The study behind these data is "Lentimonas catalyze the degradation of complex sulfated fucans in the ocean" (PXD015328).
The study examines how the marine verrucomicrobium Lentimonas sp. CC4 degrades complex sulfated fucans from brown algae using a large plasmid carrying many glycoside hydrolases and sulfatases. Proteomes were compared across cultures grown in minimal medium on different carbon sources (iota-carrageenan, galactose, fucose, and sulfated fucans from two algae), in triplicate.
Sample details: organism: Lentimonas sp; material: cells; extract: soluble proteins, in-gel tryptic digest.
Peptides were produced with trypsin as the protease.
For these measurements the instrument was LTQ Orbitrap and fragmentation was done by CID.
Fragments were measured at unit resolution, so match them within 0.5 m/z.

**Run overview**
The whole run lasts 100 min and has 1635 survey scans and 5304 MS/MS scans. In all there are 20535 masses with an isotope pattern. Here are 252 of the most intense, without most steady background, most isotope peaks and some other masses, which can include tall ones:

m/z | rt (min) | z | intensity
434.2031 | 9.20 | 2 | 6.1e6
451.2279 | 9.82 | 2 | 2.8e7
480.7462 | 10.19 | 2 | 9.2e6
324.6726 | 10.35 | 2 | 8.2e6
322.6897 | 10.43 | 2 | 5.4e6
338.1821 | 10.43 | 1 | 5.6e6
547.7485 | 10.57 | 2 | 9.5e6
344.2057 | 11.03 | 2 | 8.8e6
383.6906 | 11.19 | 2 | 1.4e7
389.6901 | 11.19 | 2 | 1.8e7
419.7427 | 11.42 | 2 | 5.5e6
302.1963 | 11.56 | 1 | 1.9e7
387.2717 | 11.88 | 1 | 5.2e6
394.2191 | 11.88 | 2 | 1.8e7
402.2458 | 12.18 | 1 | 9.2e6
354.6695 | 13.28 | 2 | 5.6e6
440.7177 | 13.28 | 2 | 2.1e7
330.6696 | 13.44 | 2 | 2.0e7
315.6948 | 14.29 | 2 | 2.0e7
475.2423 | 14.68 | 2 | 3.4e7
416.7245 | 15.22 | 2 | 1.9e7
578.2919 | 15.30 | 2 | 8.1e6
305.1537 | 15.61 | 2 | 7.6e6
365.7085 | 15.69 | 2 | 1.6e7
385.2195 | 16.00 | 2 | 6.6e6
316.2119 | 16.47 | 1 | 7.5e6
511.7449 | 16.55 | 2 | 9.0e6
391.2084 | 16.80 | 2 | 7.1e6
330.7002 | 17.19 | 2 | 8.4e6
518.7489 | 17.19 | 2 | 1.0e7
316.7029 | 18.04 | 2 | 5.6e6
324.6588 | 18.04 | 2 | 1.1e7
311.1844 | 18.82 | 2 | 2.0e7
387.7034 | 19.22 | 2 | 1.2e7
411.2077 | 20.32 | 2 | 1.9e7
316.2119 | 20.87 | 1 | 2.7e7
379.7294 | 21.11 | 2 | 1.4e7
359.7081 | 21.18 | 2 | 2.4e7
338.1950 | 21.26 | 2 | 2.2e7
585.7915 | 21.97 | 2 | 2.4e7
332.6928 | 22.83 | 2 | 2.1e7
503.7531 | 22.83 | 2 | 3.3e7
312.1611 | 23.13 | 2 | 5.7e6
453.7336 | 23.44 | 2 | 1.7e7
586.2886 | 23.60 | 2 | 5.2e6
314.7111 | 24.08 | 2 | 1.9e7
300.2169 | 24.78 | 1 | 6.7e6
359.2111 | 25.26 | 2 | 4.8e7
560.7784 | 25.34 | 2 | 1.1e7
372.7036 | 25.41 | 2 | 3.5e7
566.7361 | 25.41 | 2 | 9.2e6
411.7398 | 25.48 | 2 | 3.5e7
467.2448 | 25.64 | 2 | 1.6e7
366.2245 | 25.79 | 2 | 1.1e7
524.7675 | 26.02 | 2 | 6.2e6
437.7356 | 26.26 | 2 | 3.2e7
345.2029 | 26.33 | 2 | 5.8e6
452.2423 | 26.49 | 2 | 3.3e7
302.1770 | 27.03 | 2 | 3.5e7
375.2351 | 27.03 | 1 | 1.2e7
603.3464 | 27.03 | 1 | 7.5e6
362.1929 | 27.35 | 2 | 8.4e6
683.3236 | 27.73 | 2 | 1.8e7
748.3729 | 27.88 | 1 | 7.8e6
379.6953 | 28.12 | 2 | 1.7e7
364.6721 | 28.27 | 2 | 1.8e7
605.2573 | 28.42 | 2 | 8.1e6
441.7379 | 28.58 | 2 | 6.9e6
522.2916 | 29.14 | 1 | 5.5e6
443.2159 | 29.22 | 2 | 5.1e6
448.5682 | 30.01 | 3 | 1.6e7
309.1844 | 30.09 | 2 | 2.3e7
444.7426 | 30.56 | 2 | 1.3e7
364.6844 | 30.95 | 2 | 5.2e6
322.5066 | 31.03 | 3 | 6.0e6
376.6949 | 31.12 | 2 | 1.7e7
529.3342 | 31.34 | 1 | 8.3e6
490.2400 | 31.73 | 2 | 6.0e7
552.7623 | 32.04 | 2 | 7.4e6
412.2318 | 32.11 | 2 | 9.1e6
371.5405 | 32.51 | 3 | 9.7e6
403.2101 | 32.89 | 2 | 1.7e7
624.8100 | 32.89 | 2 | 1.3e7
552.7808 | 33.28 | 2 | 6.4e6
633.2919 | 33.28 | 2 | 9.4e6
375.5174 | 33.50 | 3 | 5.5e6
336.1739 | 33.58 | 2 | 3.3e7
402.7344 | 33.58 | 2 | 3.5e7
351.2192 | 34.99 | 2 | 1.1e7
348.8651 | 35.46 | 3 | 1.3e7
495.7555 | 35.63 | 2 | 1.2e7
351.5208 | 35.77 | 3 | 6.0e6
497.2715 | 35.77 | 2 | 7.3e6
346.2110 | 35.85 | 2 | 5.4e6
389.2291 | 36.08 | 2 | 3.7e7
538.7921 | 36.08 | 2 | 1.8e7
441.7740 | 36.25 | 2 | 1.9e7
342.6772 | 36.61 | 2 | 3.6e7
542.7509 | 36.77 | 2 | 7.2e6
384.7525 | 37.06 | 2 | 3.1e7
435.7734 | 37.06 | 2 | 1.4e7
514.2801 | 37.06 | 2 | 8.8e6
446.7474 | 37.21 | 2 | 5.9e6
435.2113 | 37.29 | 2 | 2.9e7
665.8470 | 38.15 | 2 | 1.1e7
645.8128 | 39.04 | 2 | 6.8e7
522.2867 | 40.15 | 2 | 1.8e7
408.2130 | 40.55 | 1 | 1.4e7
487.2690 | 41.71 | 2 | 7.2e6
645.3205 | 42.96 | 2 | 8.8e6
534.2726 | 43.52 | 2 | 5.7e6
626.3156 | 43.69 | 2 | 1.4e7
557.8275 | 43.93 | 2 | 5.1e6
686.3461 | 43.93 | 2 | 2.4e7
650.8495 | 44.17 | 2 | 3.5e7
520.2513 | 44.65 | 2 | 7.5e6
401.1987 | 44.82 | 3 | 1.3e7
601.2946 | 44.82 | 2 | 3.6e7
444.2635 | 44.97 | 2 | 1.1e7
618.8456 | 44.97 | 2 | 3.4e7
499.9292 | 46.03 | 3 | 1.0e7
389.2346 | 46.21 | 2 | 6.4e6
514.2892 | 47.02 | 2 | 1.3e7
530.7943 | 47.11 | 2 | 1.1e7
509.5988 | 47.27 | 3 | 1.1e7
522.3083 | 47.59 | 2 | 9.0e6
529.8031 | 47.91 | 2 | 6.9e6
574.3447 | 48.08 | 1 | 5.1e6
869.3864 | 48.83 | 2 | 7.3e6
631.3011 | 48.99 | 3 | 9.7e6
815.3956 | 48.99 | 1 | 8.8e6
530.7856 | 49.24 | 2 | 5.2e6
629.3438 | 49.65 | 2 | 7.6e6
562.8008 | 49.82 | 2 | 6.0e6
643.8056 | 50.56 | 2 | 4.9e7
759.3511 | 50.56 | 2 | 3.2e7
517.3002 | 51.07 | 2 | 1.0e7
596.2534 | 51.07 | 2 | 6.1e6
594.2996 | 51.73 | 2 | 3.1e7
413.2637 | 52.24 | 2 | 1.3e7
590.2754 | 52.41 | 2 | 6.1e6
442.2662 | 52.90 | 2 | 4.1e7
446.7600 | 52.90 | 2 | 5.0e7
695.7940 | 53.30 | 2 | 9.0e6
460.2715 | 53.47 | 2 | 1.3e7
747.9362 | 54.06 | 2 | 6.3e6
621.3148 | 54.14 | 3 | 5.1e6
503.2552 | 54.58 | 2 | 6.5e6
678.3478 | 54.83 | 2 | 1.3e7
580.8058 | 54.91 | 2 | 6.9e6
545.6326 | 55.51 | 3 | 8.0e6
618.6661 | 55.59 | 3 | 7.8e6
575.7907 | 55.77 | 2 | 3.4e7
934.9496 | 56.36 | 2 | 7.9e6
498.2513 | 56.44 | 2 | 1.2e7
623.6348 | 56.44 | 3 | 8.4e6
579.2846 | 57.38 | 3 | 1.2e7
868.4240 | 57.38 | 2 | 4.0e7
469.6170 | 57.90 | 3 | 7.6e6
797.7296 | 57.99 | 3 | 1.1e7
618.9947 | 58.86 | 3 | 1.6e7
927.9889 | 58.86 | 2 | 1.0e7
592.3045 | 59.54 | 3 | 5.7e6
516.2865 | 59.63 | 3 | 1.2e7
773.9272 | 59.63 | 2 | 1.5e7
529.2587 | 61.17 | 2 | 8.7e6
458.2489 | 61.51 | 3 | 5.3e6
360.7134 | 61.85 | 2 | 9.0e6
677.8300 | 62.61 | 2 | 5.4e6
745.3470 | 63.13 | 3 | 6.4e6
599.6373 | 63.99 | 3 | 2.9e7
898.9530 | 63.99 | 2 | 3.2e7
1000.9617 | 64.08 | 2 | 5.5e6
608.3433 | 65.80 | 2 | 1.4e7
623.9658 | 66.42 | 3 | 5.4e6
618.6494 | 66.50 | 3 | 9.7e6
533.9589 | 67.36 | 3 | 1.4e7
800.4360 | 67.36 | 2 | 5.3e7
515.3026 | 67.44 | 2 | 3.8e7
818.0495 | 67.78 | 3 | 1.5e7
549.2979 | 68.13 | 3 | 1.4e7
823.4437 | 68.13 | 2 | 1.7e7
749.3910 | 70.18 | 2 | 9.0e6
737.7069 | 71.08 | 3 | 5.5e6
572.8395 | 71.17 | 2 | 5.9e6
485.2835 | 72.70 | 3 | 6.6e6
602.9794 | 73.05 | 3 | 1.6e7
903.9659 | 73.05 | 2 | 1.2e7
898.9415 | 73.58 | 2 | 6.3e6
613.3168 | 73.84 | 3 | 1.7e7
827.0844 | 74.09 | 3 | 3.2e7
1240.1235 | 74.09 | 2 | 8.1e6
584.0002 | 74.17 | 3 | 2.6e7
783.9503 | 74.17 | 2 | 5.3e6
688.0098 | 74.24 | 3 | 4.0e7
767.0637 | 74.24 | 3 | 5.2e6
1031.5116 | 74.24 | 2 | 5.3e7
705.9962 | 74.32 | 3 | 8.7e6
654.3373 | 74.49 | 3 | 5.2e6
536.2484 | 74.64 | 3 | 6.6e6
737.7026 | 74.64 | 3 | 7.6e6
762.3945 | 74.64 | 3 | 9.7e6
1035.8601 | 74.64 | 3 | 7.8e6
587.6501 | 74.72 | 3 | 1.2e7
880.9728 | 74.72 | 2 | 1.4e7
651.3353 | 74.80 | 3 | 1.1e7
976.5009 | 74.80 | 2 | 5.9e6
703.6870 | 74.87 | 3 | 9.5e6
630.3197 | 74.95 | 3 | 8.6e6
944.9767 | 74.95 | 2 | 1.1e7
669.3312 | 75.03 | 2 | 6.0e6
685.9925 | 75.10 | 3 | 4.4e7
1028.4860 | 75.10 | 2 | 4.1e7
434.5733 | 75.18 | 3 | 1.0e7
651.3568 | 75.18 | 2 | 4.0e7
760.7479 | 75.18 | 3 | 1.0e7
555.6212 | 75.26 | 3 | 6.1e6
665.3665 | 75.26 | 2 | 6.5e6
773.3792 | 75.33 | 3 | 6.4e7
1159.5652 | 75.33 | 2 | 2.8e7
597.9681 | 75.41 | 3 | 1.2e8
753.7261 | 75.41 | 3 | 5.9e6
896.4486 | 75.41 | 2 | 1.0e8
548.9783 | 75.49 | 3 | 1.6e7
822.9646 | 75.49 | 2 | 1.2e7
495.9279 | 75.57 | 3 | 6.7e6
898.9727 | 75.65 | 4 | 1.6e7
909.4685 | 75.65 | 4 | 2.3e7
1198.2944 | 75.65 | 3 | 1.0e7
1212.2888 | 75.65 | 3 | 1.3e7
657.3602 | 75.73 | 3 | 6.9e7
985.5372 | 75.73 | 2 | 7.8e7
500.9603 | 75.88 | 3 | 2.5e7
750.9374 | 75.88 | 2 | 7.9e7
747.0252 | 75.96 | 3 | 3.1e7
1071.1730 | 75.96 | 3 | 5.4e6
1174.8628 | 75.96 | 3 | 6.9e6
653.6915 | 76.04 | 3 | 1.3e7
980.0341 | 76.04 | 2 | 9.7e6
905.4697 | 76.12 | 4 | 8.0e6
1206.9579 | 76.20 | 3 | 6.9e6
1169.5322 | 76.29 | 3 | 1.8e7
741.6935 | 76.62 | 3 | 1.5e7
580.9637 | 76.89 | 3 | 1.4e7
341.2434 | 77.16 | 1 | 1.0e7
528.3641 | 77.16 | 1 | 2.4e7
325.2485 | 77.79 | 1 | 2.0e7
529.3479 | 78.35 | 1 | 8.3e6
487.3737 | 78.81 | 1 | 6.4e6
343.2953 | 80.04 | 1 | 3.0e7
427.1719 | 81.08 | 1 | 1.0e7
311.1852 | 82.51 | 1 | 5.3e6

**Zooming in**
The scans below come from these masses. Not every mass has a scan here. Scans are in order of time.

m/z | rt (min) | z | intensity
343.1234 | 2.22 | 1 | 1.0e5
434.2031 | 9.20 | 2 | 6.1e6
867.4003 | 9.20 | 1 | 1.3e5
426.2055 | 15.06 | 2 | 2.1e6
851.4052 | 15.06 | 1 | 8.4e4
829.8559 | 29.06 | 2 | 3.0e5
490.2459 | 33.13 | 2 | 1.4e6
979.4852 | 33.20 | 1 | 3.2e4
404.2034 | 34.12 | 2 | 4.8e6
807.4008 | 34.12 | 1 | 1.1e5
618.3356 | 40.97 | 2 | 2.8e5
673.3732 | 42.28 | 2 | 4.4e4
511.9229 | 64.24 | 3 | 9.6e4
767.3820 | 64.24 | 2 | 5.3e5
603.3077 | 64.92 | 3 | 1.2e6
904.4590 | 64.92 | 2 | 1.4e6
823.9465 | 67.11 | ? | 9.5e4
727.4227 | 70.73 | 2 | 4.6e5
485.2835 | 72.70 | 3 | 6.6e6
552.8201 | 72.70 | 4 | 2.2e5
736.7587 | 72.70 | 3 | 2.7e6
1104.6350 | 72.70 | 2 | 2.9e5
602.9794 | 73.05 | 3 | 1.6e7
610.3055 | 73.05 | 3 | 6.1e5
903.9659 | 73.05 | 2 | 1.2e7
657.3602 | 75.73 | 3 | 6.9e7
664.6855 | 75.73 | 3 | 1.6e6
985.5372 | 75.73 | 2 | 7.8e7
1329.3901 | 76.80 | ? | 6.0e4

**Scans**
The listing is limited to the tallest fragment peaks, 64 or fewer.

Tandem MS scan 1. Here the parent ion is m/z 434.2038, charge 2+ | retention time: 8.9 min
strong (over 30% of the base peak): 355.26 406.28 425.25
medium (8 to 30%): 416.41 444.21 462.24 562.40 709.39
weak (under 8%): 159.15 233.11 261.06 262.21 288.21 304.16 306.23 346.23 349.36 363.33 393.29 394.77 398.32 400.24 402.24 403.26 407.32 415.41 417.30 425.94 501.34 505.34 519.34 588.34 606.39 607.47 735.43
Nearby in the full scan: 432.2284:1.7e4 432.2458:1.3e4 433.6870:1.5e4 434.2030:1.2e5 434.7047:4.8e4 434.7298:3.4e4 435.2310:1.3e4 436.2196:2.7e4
Peptide call: GTM[+15.9949]GVGSSR
Posterior probability: 99%
Annotation:
425.25 → parent-H2O++
406.28 → y4
355.26 → y7++
562.40 → y6
462.24 → b5
444.21 → b5-H2O
709.39 → y7
606.39 → b7
505.34 → y5
349.36 → y3
306.23 → b3
262.21 → y2
588.34 → b7-H2O
519.34 → b6
501.34 → b6-H2O
288.21 → b3-H2O
607.47 → b7 M+1
407.32 → y4 M+1

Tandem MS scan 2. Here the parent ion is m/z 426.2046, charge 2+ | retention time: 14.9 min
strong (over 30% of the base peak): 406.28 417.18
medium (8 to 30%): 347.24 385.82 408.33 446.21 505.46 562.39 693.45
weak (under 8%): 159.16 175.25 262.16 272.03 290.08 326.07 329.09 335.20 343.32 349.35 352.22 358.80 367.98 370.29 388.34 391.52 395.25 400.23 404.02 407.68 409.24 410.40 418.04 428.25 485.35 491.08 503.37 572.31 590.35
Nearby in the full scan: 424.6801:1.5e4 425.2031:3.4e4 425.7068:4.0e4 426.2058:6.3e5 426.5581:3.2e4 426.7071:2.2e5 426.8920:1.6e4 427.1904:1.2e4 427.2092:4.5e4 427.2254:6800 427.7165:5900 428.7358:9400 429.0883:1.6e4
Against scan 1, this peptide measures about 16.00 Da lighter. Recurring here: scan 1's y3, y4, y5 and y6. Moved by the same mass: scan 1's b5 to 446.21, b6 to 503.37, b7 to 590.35, y7 to 693.45.
Peptide call: GTMGVGSSR
Posterior probability: 99%
Annotation:
417.18 → parent-H2O++
406.28 → y4
446.21 → b5
562.39 → y6
347.24 → b4
693.45 → y7
505.46 → y5
349.35 → y3
485.35 → b6-H2O
503.37 → b6
590.35 → b7
175.25 → y1

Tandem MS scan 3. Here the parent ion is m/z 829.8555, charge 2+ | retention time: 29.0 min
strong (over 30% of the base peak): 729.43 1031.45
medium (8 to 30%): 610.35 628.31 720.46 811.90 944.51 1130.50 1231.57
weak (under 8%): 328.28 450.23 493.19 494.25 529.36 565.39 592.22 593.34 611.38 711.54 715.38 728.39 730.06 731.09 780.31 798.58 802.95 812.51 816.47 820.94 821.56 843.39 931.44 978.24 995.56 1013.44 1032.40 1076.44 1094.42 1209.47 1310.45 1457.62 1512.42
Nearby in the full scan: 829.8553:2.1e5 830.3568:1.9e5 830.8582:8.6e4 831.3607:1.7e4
Peptide call: SNPETVSTDYDTSDK
Posterior probability: 99%
Annotation:
729.43 → y13++
1031.45 → y9
720.46 → y13-H2O++
628.31 → b6
610.35 → b6-H2O
1130.50 → y10
1231.57 → y11
944.51 → y8
820.94 → parent-H2O++
1457.62 → y13
565.39 → y5
715.38 → b7
728.39 → y6
843.39 → y7
931.44 → b9
1094.42 → b10
1013.44 → y9-H2O
450.23 → y4
816.47 → b8
1209.47 → b11
1032.40 → y9 M+1

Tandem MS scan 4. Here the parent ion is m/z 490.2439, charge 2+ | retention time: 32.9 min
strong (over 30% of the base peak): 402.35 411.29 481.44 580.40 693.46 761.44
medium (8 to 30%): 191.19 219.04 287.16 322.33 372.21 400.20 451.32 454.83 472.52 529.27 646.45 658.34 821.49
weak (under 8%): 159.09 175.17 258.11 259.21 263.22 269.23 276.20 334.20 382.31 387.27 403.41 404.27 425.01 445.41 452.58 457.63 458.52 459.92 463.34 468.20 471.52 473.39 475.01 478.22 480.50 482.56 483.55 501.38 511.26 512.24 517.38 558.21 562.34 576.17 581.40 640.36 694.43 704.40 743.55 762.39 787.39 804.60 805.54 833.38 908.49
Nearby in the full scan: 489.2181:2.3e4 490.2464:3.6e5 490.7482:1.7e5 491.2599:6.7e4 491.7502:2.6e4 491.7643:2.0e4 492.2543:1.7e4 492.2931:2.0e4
Peptide call: ASQIEEFR
Posterior probability: 95%
Annotation:
481.44 → parent-H2O++
580.40 → y4
693.46 → y5
411.29 → y6++
402.35 → y6-H2O++
451.32 → y3
400.20 → b4
322.33 → y2
287.16 → b3
821.49 → y6
454.83 → y7++
529.27 → b5
658.34 → b6
372.21 → a4
805.54 → b7
175.17 → y1
269.23 → b3-H2O
694.43 → y5 M+1
511.26 → b5-H2O
640.36 → b6-H2O
259.21 → a3
581.40 → y4 M+1

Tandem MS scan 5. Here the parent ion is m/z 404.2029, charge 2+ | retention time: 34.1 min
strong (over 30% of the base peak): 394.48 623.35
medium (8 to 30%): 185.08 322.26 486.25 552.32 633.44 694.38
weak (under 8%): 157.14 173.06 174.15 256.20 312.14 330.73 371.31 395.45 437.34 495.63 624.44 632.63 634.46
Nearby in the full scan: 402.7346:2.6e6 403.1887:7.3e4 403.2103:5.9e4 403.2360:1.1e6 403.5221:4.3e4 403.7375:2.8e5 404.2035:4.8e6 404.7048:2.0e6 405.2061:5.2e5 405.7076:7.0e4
Peptide call: LAADDFR
Posterior probability: 95%
Annotation:
623.35 → y5
185.08 → b2
322.26 → y2
486.25 → b5
552.32 → y4
694.38 → y6
633.44 → b6
624.44 → y5 M+1
437.34 → y3
256.20 → b3
634.46 → b6 M+1
371.31 → b4

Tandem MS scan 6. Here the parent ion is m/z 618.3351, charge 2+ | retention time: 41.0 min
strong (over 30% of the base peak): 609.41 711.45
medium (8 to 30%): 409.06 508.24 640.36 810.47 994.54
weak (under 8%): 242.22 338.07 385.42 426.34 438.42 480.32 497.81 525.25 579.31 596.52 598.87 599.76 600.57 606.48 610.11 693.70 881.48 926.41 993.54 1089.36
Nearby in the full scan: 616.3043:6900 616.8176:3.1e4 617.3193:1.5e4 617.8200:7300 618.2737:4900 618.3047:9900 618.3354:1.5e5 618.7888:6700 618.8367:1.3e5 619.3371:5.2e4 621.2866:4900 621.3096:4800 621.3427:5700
Peptide call: QIIAVADSYQK
Posterior probability: 99%
Annotation:
609.41 → parent-H2O++
711.45 → y6 or b7
508.24 → y4-NH3 or b5-NH3
994.54 → y9
640.36 → y5
810.47 → y7
881.48 → y8
579.31 → b6-NH3
610.11 → parent-NH3++
497.81 → y9++
242.22 → b2
596.52 → b6
426.34 → b4

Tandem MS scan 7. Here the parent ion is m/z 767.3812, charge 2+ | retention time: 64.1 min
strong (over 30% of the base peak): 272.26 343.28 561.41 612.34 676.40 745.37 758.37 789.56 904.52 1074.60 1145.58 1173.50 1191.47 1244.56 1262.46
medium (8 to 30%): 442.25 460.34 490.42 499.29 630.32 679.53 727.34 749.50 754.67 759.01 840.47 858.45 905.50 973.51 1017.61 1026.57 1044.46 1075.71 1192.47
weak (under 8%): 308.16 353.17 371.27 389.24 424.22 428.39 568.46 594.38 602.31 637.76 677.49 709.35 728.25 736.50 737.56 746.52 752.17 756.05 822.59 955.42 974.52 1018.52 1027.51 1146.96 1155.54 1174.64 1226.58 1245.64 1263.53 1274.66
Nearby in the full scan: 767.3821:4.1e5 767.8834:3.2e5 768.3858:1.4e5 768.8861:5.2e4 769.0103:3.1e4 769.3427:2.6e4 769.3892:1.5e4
Peptide call: TGTEAGLDIDAFAPR
Posterior probability: 99%
Annotation:
904.52 → y8
1074.60 → y10
343.28 → y3
676.40 → y6
758.37 → parent-H2O++
1191.47 → b12
612.34 → b7-H2O
1173.50 → b12-H2O
789.56 → y7
561.41 → y5
1244.56 → b13-H2O
1145.58 → y11
272.26 → y2
745.37 → b8
840.47 → b9-H2O
1017.61 → y9
490.42 → y4
858.45 → b9
973.51 → b10
442.25 → b5-H2O
727.34 → b8-H2O
630.32 → b7
499.29 → b6-H2O
1044.46 → b11
679.53 → y13-H2O++
905.50 → y8 M+1
1075.71 → y10 M+1
460.34 → b5
1192.47 → b12 M+1
1026.57 → b11-H2O
746.52 → b8 M+1
1274.66 → y12
955.42 → b10-H2O
677.49 → y6 M+1
371.27 → b4-H2O
1174.64 → b12-H2O M+1
602.31 → a7
1027.51 → b11-H2O M+1
389.24 → b4
728.25 → b8-H2O M+1
974.52 → b10 M+1
1018.52 → y9 M+1

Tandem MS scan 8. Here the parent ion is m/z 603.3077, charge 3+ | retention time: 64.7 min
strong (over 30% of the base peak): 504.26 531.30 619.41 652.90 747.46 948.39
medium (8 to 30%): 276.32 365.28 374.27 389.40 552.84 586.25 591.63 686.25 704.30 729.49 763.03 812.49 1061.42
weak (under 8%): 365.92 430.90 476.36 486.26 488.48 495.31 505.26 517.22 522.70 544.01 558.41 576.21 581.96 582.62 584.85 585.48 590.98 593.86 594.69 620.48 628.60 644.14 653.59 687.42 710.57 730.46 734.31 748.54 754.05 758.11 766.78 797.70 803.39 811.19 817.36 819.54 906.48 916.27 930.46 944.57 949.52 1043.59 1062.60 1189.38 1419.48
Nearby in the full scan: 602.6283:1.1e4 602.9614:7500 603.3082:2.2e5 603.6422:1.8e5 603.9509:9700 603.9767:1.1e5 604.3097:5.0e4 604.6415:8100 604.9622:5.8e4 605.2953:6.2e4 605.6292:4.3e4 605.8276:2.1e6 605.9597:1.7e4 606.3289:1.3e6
Peptide call: LAVGYSLDELQN[+0.9840]DITR
Posterior probability: 75%
Annotation:
619.41 → y5
747.46 → y6
504.26 → y4 or b5
948.39 → b9
652.90 → y11++ or b12++
531.30 → b10++
686.25 → b7-H2O
1061.42 → b10
374.27 → y6++
763.03 → y13++
591.63 → b6
552.84 → y9++
586.25 → b11-H2O++
704.30 → b7
389.40 → y3
276.32 → y2
729.49 → y6-H2O
812.49 → y14++
620.48 → y5 M+1
734.31 → y12++
748.54 → y6 M+1
430.90 → y7++
1062.60 → b10 M+1
495.31 → y8++
949.52 → b9 M+1
687.42 → b7-H2O M+1
819.54 → b8
710.57 → b13++
930.46 → b9-H2O
1043.59 → b10-H2O

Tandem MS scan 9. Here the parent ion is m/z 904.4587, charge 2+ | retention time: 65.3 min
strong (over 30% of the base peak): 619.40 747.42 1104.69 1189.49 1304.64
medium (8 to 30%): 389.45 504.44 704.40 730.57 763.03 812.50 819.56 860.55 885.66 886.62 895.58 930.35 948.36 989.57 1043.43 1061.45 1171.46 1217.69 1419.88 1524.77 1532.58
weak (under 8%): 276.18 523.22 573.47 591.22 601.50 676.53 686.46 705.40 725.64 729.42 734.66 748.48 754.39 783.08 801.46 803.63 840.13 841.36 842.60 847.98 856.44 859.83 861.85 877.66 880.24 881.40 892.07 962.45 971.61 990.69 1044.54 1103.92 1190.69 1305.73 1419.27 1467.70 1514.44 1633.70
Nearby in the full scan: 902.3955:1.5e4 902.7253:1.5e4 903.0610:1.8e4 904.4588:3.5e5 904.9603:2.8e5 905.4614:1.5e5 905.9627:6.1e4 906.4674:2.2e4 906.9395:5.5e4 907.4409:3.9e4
Peptide call: LAVGYSLDELQN[+0.9840]DITR
Posterior probability: 75%
Other contenders: LAVGYSLDELQ[+0.9840]NDITR [15%]
Localization is not certain.
Annotation, taking the likeliest candidate:
619.40 → y5
1189.49 → b11
747.42 → y6
1304.64 → y11
1104.69 → y9
860.55 → y7
812.50 → y14++
1061.45 → b10
989.57 → y8
1217.69 → y10
504.44 → y4 or b5
1532.58 → b14
1043.43 → b10-H2O
895.58 → parent-H2O++
763.03 → y13++
819.56 → b8
389.45 → y3
1524.77 → y13
948.36 → b9
704.40 → b7
1419.88 → b13
930.35 → b9-H2O
1467.70 → y12
1633.70 → b15
686.46 → b7-H2O
276.18 → y2
729.42 → y6-H2O
573.47 → b6-H2O
1305.73 → y11 M+1
748.48 → y6 M+1
734.66 → y12++
801.46 → b8-H2O
847.98 → y15++
1044.54 → b10-H2O M+1
591.22 → b6
842.60 → y7-H2O
971.61 → y8-H2O
601.50 → y5-H2O
990.69 → y8 M+1
705.40 → b7 M+1
676.53 → a7

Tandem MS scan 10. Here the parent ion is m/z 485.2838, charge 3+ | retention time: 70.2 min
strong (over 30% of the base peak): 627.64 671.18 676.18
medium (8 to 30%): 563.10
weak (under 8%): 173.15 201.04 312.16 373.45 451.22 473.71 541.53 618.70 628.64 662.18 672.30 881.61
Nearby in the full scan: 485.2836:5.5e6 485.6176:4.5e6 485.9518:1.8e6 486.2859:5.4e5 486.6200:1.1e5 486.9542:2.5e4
Peptide call: LSEGRPNVIDLIK
Posterior probability: 90%
Annotation:
627.64 → y11++
671.18 → y12++
563.10 → y10++
201.04 → b2
173.15 → a2

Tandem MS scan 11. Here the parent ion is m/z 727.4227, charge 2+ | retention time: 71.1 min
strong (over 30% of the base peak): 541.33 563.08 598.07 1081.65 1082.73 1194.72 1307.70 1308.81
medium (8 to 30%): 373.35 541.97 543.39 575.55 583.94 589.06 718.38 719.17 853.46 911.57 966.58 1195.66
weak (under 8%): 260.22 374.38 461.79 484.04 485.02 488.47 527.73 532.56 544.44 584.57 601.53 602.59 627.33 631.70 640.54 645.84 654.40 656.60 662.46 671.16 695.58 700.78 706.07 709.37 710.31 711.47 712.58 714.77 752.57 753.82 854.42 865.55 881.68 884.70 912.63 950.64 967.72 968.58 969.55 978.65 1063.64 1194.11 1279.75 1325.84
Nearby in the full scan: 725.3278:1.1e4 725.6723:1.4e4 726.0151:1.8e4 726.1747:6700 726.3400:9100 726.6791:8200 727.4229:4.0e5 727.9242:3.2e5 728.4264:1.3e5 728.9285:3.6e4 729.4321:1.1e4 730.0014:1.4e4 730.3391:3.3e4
Peptide call: LSEGRPNVIDLIK
Posterior probability: 98%
Annotation:
1081.65 → b10
1307.70 → b12
563.08 → y10++
1194.72 → b11
598.07 → b11++
1082.73 → b10 M+1
541.33 → b10++
1308.81 → b12 M+1
718.38 → parent-H2O++
1195.66 → b11 M+1
373.35 → y3
966.58 → b9
911.57 → y8
543.39 → b5
853.46 → b8
589.06 → b11-H2O++
912.63 → y8 M+1
488.47 → y4
967.72 → b9 M+1
601.53 → y5
260.22 → y2
544.44 → b5 M+1
1279.75 → a12
854.42 → b8 M+1
1063.64 → b10-H2O
374.38 → y3 M+1
602.59 → y5 M+1

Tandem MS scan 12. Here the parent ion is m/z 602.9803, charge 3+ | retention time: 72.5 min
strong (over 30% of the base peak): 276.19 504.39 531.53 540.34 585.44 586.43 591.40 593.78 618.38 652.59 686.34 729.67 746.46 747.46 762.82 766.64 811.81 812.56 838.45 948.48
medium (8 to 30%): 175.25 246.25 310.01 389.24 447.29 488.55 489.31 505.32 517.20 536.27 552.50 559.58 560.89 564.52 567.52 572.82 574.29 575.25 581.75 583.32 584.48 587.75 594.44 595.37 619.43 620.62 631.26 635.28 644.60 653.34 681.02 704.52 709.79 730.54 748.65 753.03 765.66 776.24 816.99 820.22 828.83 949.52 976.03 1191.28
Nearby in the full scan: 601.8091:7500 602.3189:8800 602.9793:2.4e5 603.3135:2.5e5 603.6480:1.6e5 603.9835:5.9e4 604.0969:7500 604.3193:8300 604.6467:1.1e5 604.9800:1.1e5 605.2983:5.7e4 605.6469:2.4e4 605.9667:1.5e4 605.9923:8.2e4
Peptide call: LAVGYSLDELQNDITR
Posterior probability: 99%
Annotation:
591.40 → b6
504.39 → y4 or b5
618.38 → y5
531.53 → b10++
652.59 → y11++ or b12++
948.48 → b9
762.82 → y13++
276.19 → y2
766.64 → b14++
746.46 → y6
811.81 → y14++
949.52 → b9 M+1
816.99 → b15++
619.43 → y5 M+1
595.37 → b11++
552.50 → y9++
704.52 → b7
709.79 → b13++
389.24 → y3
175.25 → y1

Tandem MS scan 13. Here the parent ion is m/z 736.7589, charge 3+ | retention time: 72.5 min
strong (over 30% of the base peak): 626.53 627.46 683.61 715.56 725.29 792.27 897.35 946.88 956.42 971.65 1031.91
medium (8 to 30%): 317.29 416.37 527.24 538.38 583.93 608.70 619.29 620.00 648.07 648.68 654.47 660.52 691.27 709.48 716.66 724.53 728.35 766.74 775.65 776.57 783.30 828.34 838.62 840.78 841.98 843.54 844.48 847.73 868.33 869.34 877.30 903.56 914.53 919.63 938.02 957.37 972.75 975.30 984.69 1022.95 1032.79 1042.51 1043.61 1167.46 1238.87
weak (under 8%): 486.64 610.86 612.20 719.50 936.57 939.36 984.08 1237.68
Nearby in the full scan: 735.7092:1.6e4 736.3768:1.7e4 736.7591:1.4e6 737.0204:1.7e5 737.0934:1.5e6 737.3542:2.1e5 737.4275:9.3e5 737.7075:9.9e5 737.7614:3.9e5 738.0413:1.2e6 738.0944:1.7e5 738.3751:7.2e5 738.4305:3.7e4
Peptide call: ITGLAAVTTQPLAGAQGELVGLK
Posterior probability: 99%
Annotation:
946.88 → b20++
1031.91 → b22++
626.53 → b7
792.27 → y16++
715.56 → y7
971.65 → y10
897.35 → b19++
683.61 → b15++
843.54 → y8
317.29 → y3
972.75 → y10 M+1
583.93 → b12++
975.30 → b21++
716.66 → y7 M+1
527.24 → b6 or b11++
877.30 → y18++
914.53 → y9
844.48 → y8 M+1
709.48 → b8-H2O
840.78 → b18++
416.37 → y4
1042.51 → y11
691.27 → y14++
1043.61 → y11 M+1
648.07 → b14++
486.64 → y10++
1237.68 → b13

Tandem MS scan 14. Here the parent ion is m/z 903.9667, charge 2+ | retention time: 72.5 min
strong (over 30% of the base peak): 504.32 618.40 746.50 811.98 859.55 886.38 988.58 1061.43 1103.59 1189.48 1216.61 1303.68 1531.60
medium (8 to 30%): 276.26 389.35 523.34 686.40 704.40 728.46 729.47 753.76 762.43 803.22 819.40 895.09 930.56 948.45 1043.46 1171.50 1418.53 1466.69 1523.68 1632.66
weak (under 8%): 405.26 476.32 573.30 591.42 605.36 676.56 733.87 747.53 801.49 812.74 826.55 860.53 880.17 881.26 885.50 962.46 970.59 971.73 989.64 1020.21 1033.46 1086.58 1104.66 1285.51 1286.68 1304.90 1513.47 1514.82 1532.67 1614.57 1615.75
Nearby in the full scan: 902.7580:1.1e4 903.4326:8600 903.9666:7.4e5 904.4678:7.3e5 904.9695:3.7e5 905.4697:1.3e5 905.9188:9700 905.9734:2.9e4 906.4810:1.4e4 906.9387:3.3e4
Same neutral mass as scan 12, at another charge and at about the same time. The peaks in common include scan 12's b7, b9, y2, y3, y5, y6, y13++ and y14++.
Peptide call: LAVGYSLDELQNDITR
Posterior probability: 99%
Annotation:
1303.68 → y11
1103.59 → y9
746.50 → y6
811.98 → y14++
618.40 → y5
859.55 → y7
988.58 → y8
1216.61 → y10
1189.48 → b11
1061.43 → b10
504.32 → y4 or b5
1531.60 → b14
762.43 → y13++
895.09 → parent-H2O++
1523.68 → y13
819.40 → b8
1043.46 → b10-H2O
948.45 → b9
704.40 → b7
1632.66 → b15
1418.53 → b13
389.35 → y3
686.40 → b7-H2O
1466.69 → y12
276.26 → y2
930.56 → b9-H2O
728.46 → y6-H2O
1171.50 → b11-H2O
1086.58 → y9-NH3
970.59 → y8-H2O
733.87 → y12++
591.42 → b6
1514.82 → b14-NH3
573.30 → b6-H2O
476.32 → a5
801.49 → b8-H2O
1532.67 → b14 M+1
747.53 → y6 M+1
971.73 → y8-H2O M+1
676.56 → a7
860.53 → y7 M+1
1104.66 → y9 M+1
989.64 → y8 M+1

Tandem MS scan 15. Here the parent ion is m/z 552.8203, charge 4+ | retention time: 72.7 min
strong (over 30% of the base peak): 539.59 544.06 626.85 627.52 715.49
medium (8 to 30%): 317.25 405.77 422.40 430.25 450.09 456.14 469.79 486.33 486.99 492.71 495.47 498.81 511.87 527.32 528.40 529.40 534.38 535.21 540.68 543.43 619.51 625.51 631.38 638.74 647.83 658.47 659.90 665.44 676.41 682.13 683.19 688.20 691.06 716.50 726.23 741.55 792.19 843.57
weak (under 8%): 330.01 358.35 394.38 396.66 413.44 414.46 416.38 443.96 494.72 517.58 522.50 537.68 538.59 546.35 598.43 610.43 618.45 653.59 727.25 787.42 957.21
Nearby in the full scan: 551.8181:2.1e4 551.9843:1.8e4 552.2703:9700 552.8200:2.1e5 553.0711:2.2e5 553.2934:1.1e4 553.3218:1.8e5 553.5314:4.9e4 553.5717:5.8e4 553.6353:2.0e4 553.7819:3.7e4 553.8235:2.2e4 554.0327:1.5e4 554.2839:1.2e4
Same neutral mass as scan 13, in a different charge state and at about the same time. Shared peaks include that scan's b14++, y3, y4, y7, y8, y10++, y14++ and y16++.
Peptide call: ITGLAAVTTQPLAGAQGELVGLK
Posterior probability: 99%
Annotation:
626.85 → y13++
715.49 → y7
527.32 → b6 or b11++
691.06 → y14++
792.19 → y16++
619.51 → b13++
422.40 → y8++
317.25 → y3
741.55 → y15++
529.40 → y5
486.33 → y10++
843.57 → y8
647.83 → b14++
658.47 → y6
716.50 → y7 M+1
358.35 → y7++
416.38 → y4
598.43 → a7
610.43 → b13-H2O++

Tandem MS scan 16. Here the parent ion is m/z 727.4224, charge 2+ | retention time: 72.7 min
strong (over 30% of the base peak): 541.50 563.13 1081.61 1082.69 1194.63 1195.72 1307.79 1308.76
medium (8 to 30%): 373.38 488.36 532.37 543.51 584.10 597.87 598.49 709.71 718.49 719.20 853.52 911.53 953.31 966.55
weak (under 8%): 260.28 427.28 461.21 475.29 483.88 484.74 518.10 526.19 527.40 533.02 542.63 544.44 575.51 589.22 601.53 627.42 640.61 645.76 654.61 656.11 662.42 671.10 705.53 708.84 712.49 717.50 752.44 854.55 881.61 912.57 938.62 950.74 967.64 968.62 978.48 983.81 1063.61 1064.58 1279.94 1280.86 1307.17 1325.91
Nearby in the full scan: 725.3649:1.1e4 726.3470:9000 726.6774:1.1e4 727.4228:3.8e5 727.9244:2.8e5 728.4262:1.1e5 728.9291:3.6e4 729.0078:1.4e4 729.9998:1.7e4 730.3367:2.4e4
The same precursor as scan 11, but 2 min later. The peaks in common include scan 11's b11++, b12, y2, y3, y4, y5, y8 and y10++.
Peptide call: LSEGRPNVIDLIK
Posterior probability: 98%
Annotation:
1081.61 → b10
1307.79 → b12
1194.63 → b11
563.13 → y10++
541.50 → b10++
1082.69 → b10 M+1
1308.76 → b12 M+1
1195.72 → b11 M+1
718.49 → parent-H2O++
597.87 → b11++
373.38 → y3
966.55 → b9
853.52 → b8
911.53 → y8
543.51 → b5
532.37 → b10-H2O++
488.36 → y4
967.64 → b9 M+1
912.57 → y8 M+1
260.28 → y2
601.53 → y5
938.62 → a9
671.10 → y12++
854.55 → b8 M+1
544.44 → b5 M+1
1063.61 → b10-H2O
627.42 → y11++

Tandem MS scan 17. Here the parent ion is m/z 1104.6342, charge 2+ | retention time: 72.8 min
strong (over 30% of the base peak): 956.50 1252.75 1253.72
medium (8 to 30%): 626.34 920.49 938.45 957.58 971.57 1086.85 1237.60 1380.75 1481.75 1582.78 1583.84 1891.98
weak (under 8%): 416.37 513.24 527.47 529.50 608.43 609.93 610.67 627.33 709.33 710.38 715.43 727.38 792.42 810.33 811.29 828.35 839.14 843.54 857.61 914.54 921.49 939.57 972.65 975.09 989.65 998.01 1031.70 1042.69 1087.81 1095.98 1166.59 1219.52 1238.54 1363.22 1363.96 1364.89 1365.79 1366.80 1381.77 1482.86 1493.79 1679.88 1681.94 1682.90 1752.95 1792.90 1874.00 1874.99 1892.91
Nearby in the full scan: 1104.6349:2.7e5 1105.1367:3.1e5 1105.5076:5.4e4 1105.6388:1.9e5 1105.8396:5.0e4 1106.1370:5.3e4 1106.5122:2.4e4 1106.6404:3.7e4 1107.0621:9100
The same neutral mass as scan 13, at another charge and at about the same time. The peaks in common include that scan's b7, b13, y7, y8, y9, y10 and y11.
Peptide call: ITGLAAVTTQPLAGAQGELVGLK
Posterior probability: 99%
Annotation:
1252.75 → y13
956.50 → b10
1253.72 → y13 M+1
1582.78 → y16
971.57 → y10
1380.75 → y14
1481.75 → y15
938.45 → b10-H2O
957.58 → b10 M+1
1891.98 → b20
1237.60 → b13
626.34 → b7
1583.84 → y16 M+1
843.54 → y8
1381.77 → y14 M+1
810.33 → b9-H2O
1042.69 → y11
715.43 → y7
972.65 → y10 M+1
1892.91 → b20 M+1
1219.52 → b13-H2O
1681.94 → y17
709.33 → b8-H2O
828.35 → b9
1365.79 → b15
1493.79 → b16
1482.86 → y15 M+1
608.43 → b7-H2O
727.38 → b8
1679.88 → b18
1166.59 → b12
1682.90 → y17 M+1
1238.54 → b13 M+1
1874.00 → b20-H2O
914.54 → y9
529.50 → y5
811.29 → b9-H2O M+1
627.33 → b7 M+1
1752.95 → y18
1366.80 → b15 M+1
1792.90 → b19

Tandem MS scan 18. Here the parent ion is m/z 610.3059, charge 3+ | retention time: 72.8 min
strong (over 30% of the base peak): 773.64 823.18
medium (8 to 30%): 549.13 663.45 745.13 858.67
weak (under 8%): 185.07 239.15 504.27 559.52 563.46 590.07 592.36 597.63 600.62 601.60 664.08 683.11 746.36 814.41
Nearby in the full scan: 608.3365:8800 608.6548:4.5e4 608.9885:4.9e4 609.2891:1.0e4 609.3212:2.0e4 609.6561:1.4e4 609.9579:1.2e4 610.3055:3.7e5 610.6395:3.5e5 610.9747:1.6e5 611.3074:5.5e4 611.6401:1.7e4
Peptide call: LAVGYSLDELQNDITR with a sodium ion in place of a proton (+21.982 Da) (unlocalised)
Posterior probability: 40%
Annotation:
823.18 → y14++
773.64 → y13++
745.13 → y12++
858.67 → y15++
663.45 → y11++ or b12++

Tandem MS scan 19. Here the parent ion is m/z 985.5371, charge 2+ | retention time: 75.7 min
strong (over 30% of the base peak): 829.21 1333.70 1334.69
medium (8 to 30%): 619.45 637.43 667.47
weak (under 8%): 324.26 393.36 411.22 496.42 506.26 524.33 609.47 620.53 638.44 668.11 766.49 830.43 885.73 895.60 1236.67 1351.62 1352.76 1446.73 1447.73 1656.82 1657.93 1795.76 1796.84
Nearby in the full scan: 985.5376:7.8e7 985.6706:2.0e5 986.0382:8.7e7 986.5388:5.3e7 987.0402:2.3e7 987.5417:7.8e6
Peptide call: SLLPILPPEDEFPYAIR
Posterior probability: 99%
Annotation:
1333.70 → y11
829.21 → y14++
1334.69 → y11 M+1
637.43 → b6
619.45 → y5 or b6-H2O
667.47 → y11++
885.73 → y15++
524.33 → b5
1446.73 → y12
638.44 → b6 M+1
1447.73 → y12 M+1
506.26 → b5-H2O
609.47 → a6
1351.62 → b12
1656.82 → y14
1657.93 → y14 M+1
895.60 → y7
766.49 → y6
411.22 → b4
1352.76 → b12 M+1

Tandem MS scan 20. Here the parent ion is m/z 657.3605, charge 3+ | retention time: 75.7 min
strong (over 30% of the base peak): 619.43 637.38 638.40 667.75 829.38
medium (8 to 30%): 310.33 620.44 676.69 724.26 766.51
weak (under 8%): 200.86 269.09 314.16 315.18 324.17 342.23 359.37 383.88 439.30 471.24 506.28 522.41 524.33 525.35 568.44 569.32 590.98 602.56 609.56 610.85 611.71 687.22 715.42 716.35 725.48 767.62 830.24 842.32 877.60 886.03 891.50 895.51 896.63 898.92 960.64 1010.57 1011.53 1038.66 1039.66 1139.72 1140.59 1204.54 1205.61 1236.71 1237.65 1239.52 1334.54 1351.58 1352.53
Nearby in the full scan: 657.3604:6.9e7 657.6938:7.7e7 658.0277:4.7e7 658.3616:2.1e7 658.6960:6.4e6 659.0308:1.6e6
Same neutral mass as scan 19, in a different charge state and at about the same time. Shared peaks include scan 19's b5, b6, y6, y7 and y14++.
Peptide call: SLLPILPPEDEFPYAIR
Posterior probability: 99%
Annotation:
829.38 → y14++
637.38 → b6
619.43 → y5
667.75 → y11++ or b12-H2O++
638.40 → b6 M+1
620.44 → y5 M+1
676.69 → b12++
724.26 → y12++
310.33 → y5++
766.51 → y6
767.62 → y6 M+1
383.88 → y6++
314.16 → b3
522.41 → y4
1010.57 → y8
524.33 → b5
1236.71 → y10
1237.65 → y10 M+1
895.51 → y7
342.23 → y3-NH3
1139.72 → y9
1140.59 → y9 M+1
896.63 → y7 M+1
525.35 → b5 M+1
960.64 → b9

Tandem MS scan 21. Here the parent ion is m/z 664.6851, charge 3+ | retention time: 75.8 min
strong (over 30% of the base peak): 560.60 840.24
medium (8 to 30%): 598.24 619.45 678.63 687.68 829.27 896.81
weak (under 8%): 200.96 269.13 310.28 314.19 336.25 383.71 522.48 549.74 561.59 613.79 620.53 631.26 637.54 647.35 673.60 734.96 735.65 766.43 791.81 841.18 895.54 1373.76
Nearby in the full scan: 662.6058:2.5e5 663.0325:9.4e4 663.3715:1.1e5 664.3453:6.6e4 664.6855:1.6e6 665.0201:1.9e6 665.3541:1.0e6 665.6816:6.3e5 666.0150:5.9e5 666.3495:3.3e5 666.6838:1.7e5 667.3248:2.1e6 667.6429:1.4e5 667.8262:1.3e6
Compared with scan 20, the neutral mass is about 21.97 Da heavier. Shared peaks include that scan's b3, b6, y5, y5++, y6 and y7. Moved by the same mass, divided by the ion's charge: that scan's b12++ to 687.68, y12++ to 734.96, y14++ to 840.24.
Peptide call: SLLPILPPEDEFPYAIR with a sodium ion in place of a proton (+21.982 Da); the site is not settled
Posterior probability: 90%
Annotation:
840.24 → y14++
687.68 → b12++
619.45 → y5
896.81 → y15++
678.63 → y11++ or b12-H2O++
314.19 → b3
620.53 → y5 M+1
310.28 → y5++
637.54 → b6
734.96 → y12++
766.43 → y6
1373.76 → b12
895.54 → y7

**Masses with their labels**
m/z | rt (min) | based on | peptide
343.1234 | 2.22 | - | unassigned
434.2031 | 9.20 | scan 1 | GTM[+15.9949]GVGSSR
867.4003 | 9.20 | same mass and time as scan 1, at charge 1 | GTM[+15.9949]GVGSSR
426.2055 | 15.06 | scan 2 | GTMGVGSSR
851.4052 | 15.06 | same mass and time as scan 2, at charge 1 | GTMGVGSSR
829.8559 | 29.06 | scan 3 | SNPETVSTDYDTSDK
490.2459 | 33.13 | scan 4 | ASQIEEFR
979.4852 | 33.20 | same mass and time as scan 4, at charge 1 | ASQIEEFR
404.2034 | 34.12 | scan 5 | LAADDFR
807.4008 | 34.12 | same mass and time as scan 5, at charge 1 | LAADDFR
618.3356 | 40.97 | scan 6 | QIIAVADSYQK
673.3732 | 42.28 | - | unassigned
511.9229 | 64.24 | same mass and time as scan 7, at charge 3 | TGTEAGLDIDAFAPR
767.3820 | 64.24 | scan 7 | TGTEAGLDIDAFAPR
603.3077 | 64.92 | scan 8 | LAVGYSLDELQN[+0.9840]DITR (uncertain)
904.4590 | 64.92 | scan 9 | LAVGYSLDELQN[+0.9840]DITR (site uncertain)
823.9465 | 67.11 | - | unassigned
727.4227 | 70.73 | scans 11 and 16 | LSEGRPNVIDLIK
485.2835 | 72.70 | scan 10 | LSEGRPNVIDLIK
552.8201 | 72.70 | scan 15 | ITGLAAVTTQPLAGAQGELVGLK
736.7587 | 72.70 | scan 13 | ITGLAAVTTQPLAGAQGELVGLK
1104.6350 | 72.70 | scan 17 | ITGLAAVTTQPLAGAQGELVGLK
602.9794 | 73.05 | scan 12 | LAVGYSLDELQNDITR
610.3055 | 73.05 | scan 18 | LAVGYSLDELQNDITR and a sodium ion in place of a proton (+21.982 Da), position not fixed by the fragments (only a guess)
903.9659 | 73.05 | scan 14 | LAVGYSLDELQNDITR
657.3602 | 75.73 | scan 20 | SLLPILPPEDEFPYAIR
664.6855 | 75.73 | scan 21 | SLLPILPPEDEFPYAIR plus a sodium ion in place of a proton (+21.982 Da), site not determined
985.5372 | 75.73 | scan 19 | SLLPILPPEDEFPYAIR
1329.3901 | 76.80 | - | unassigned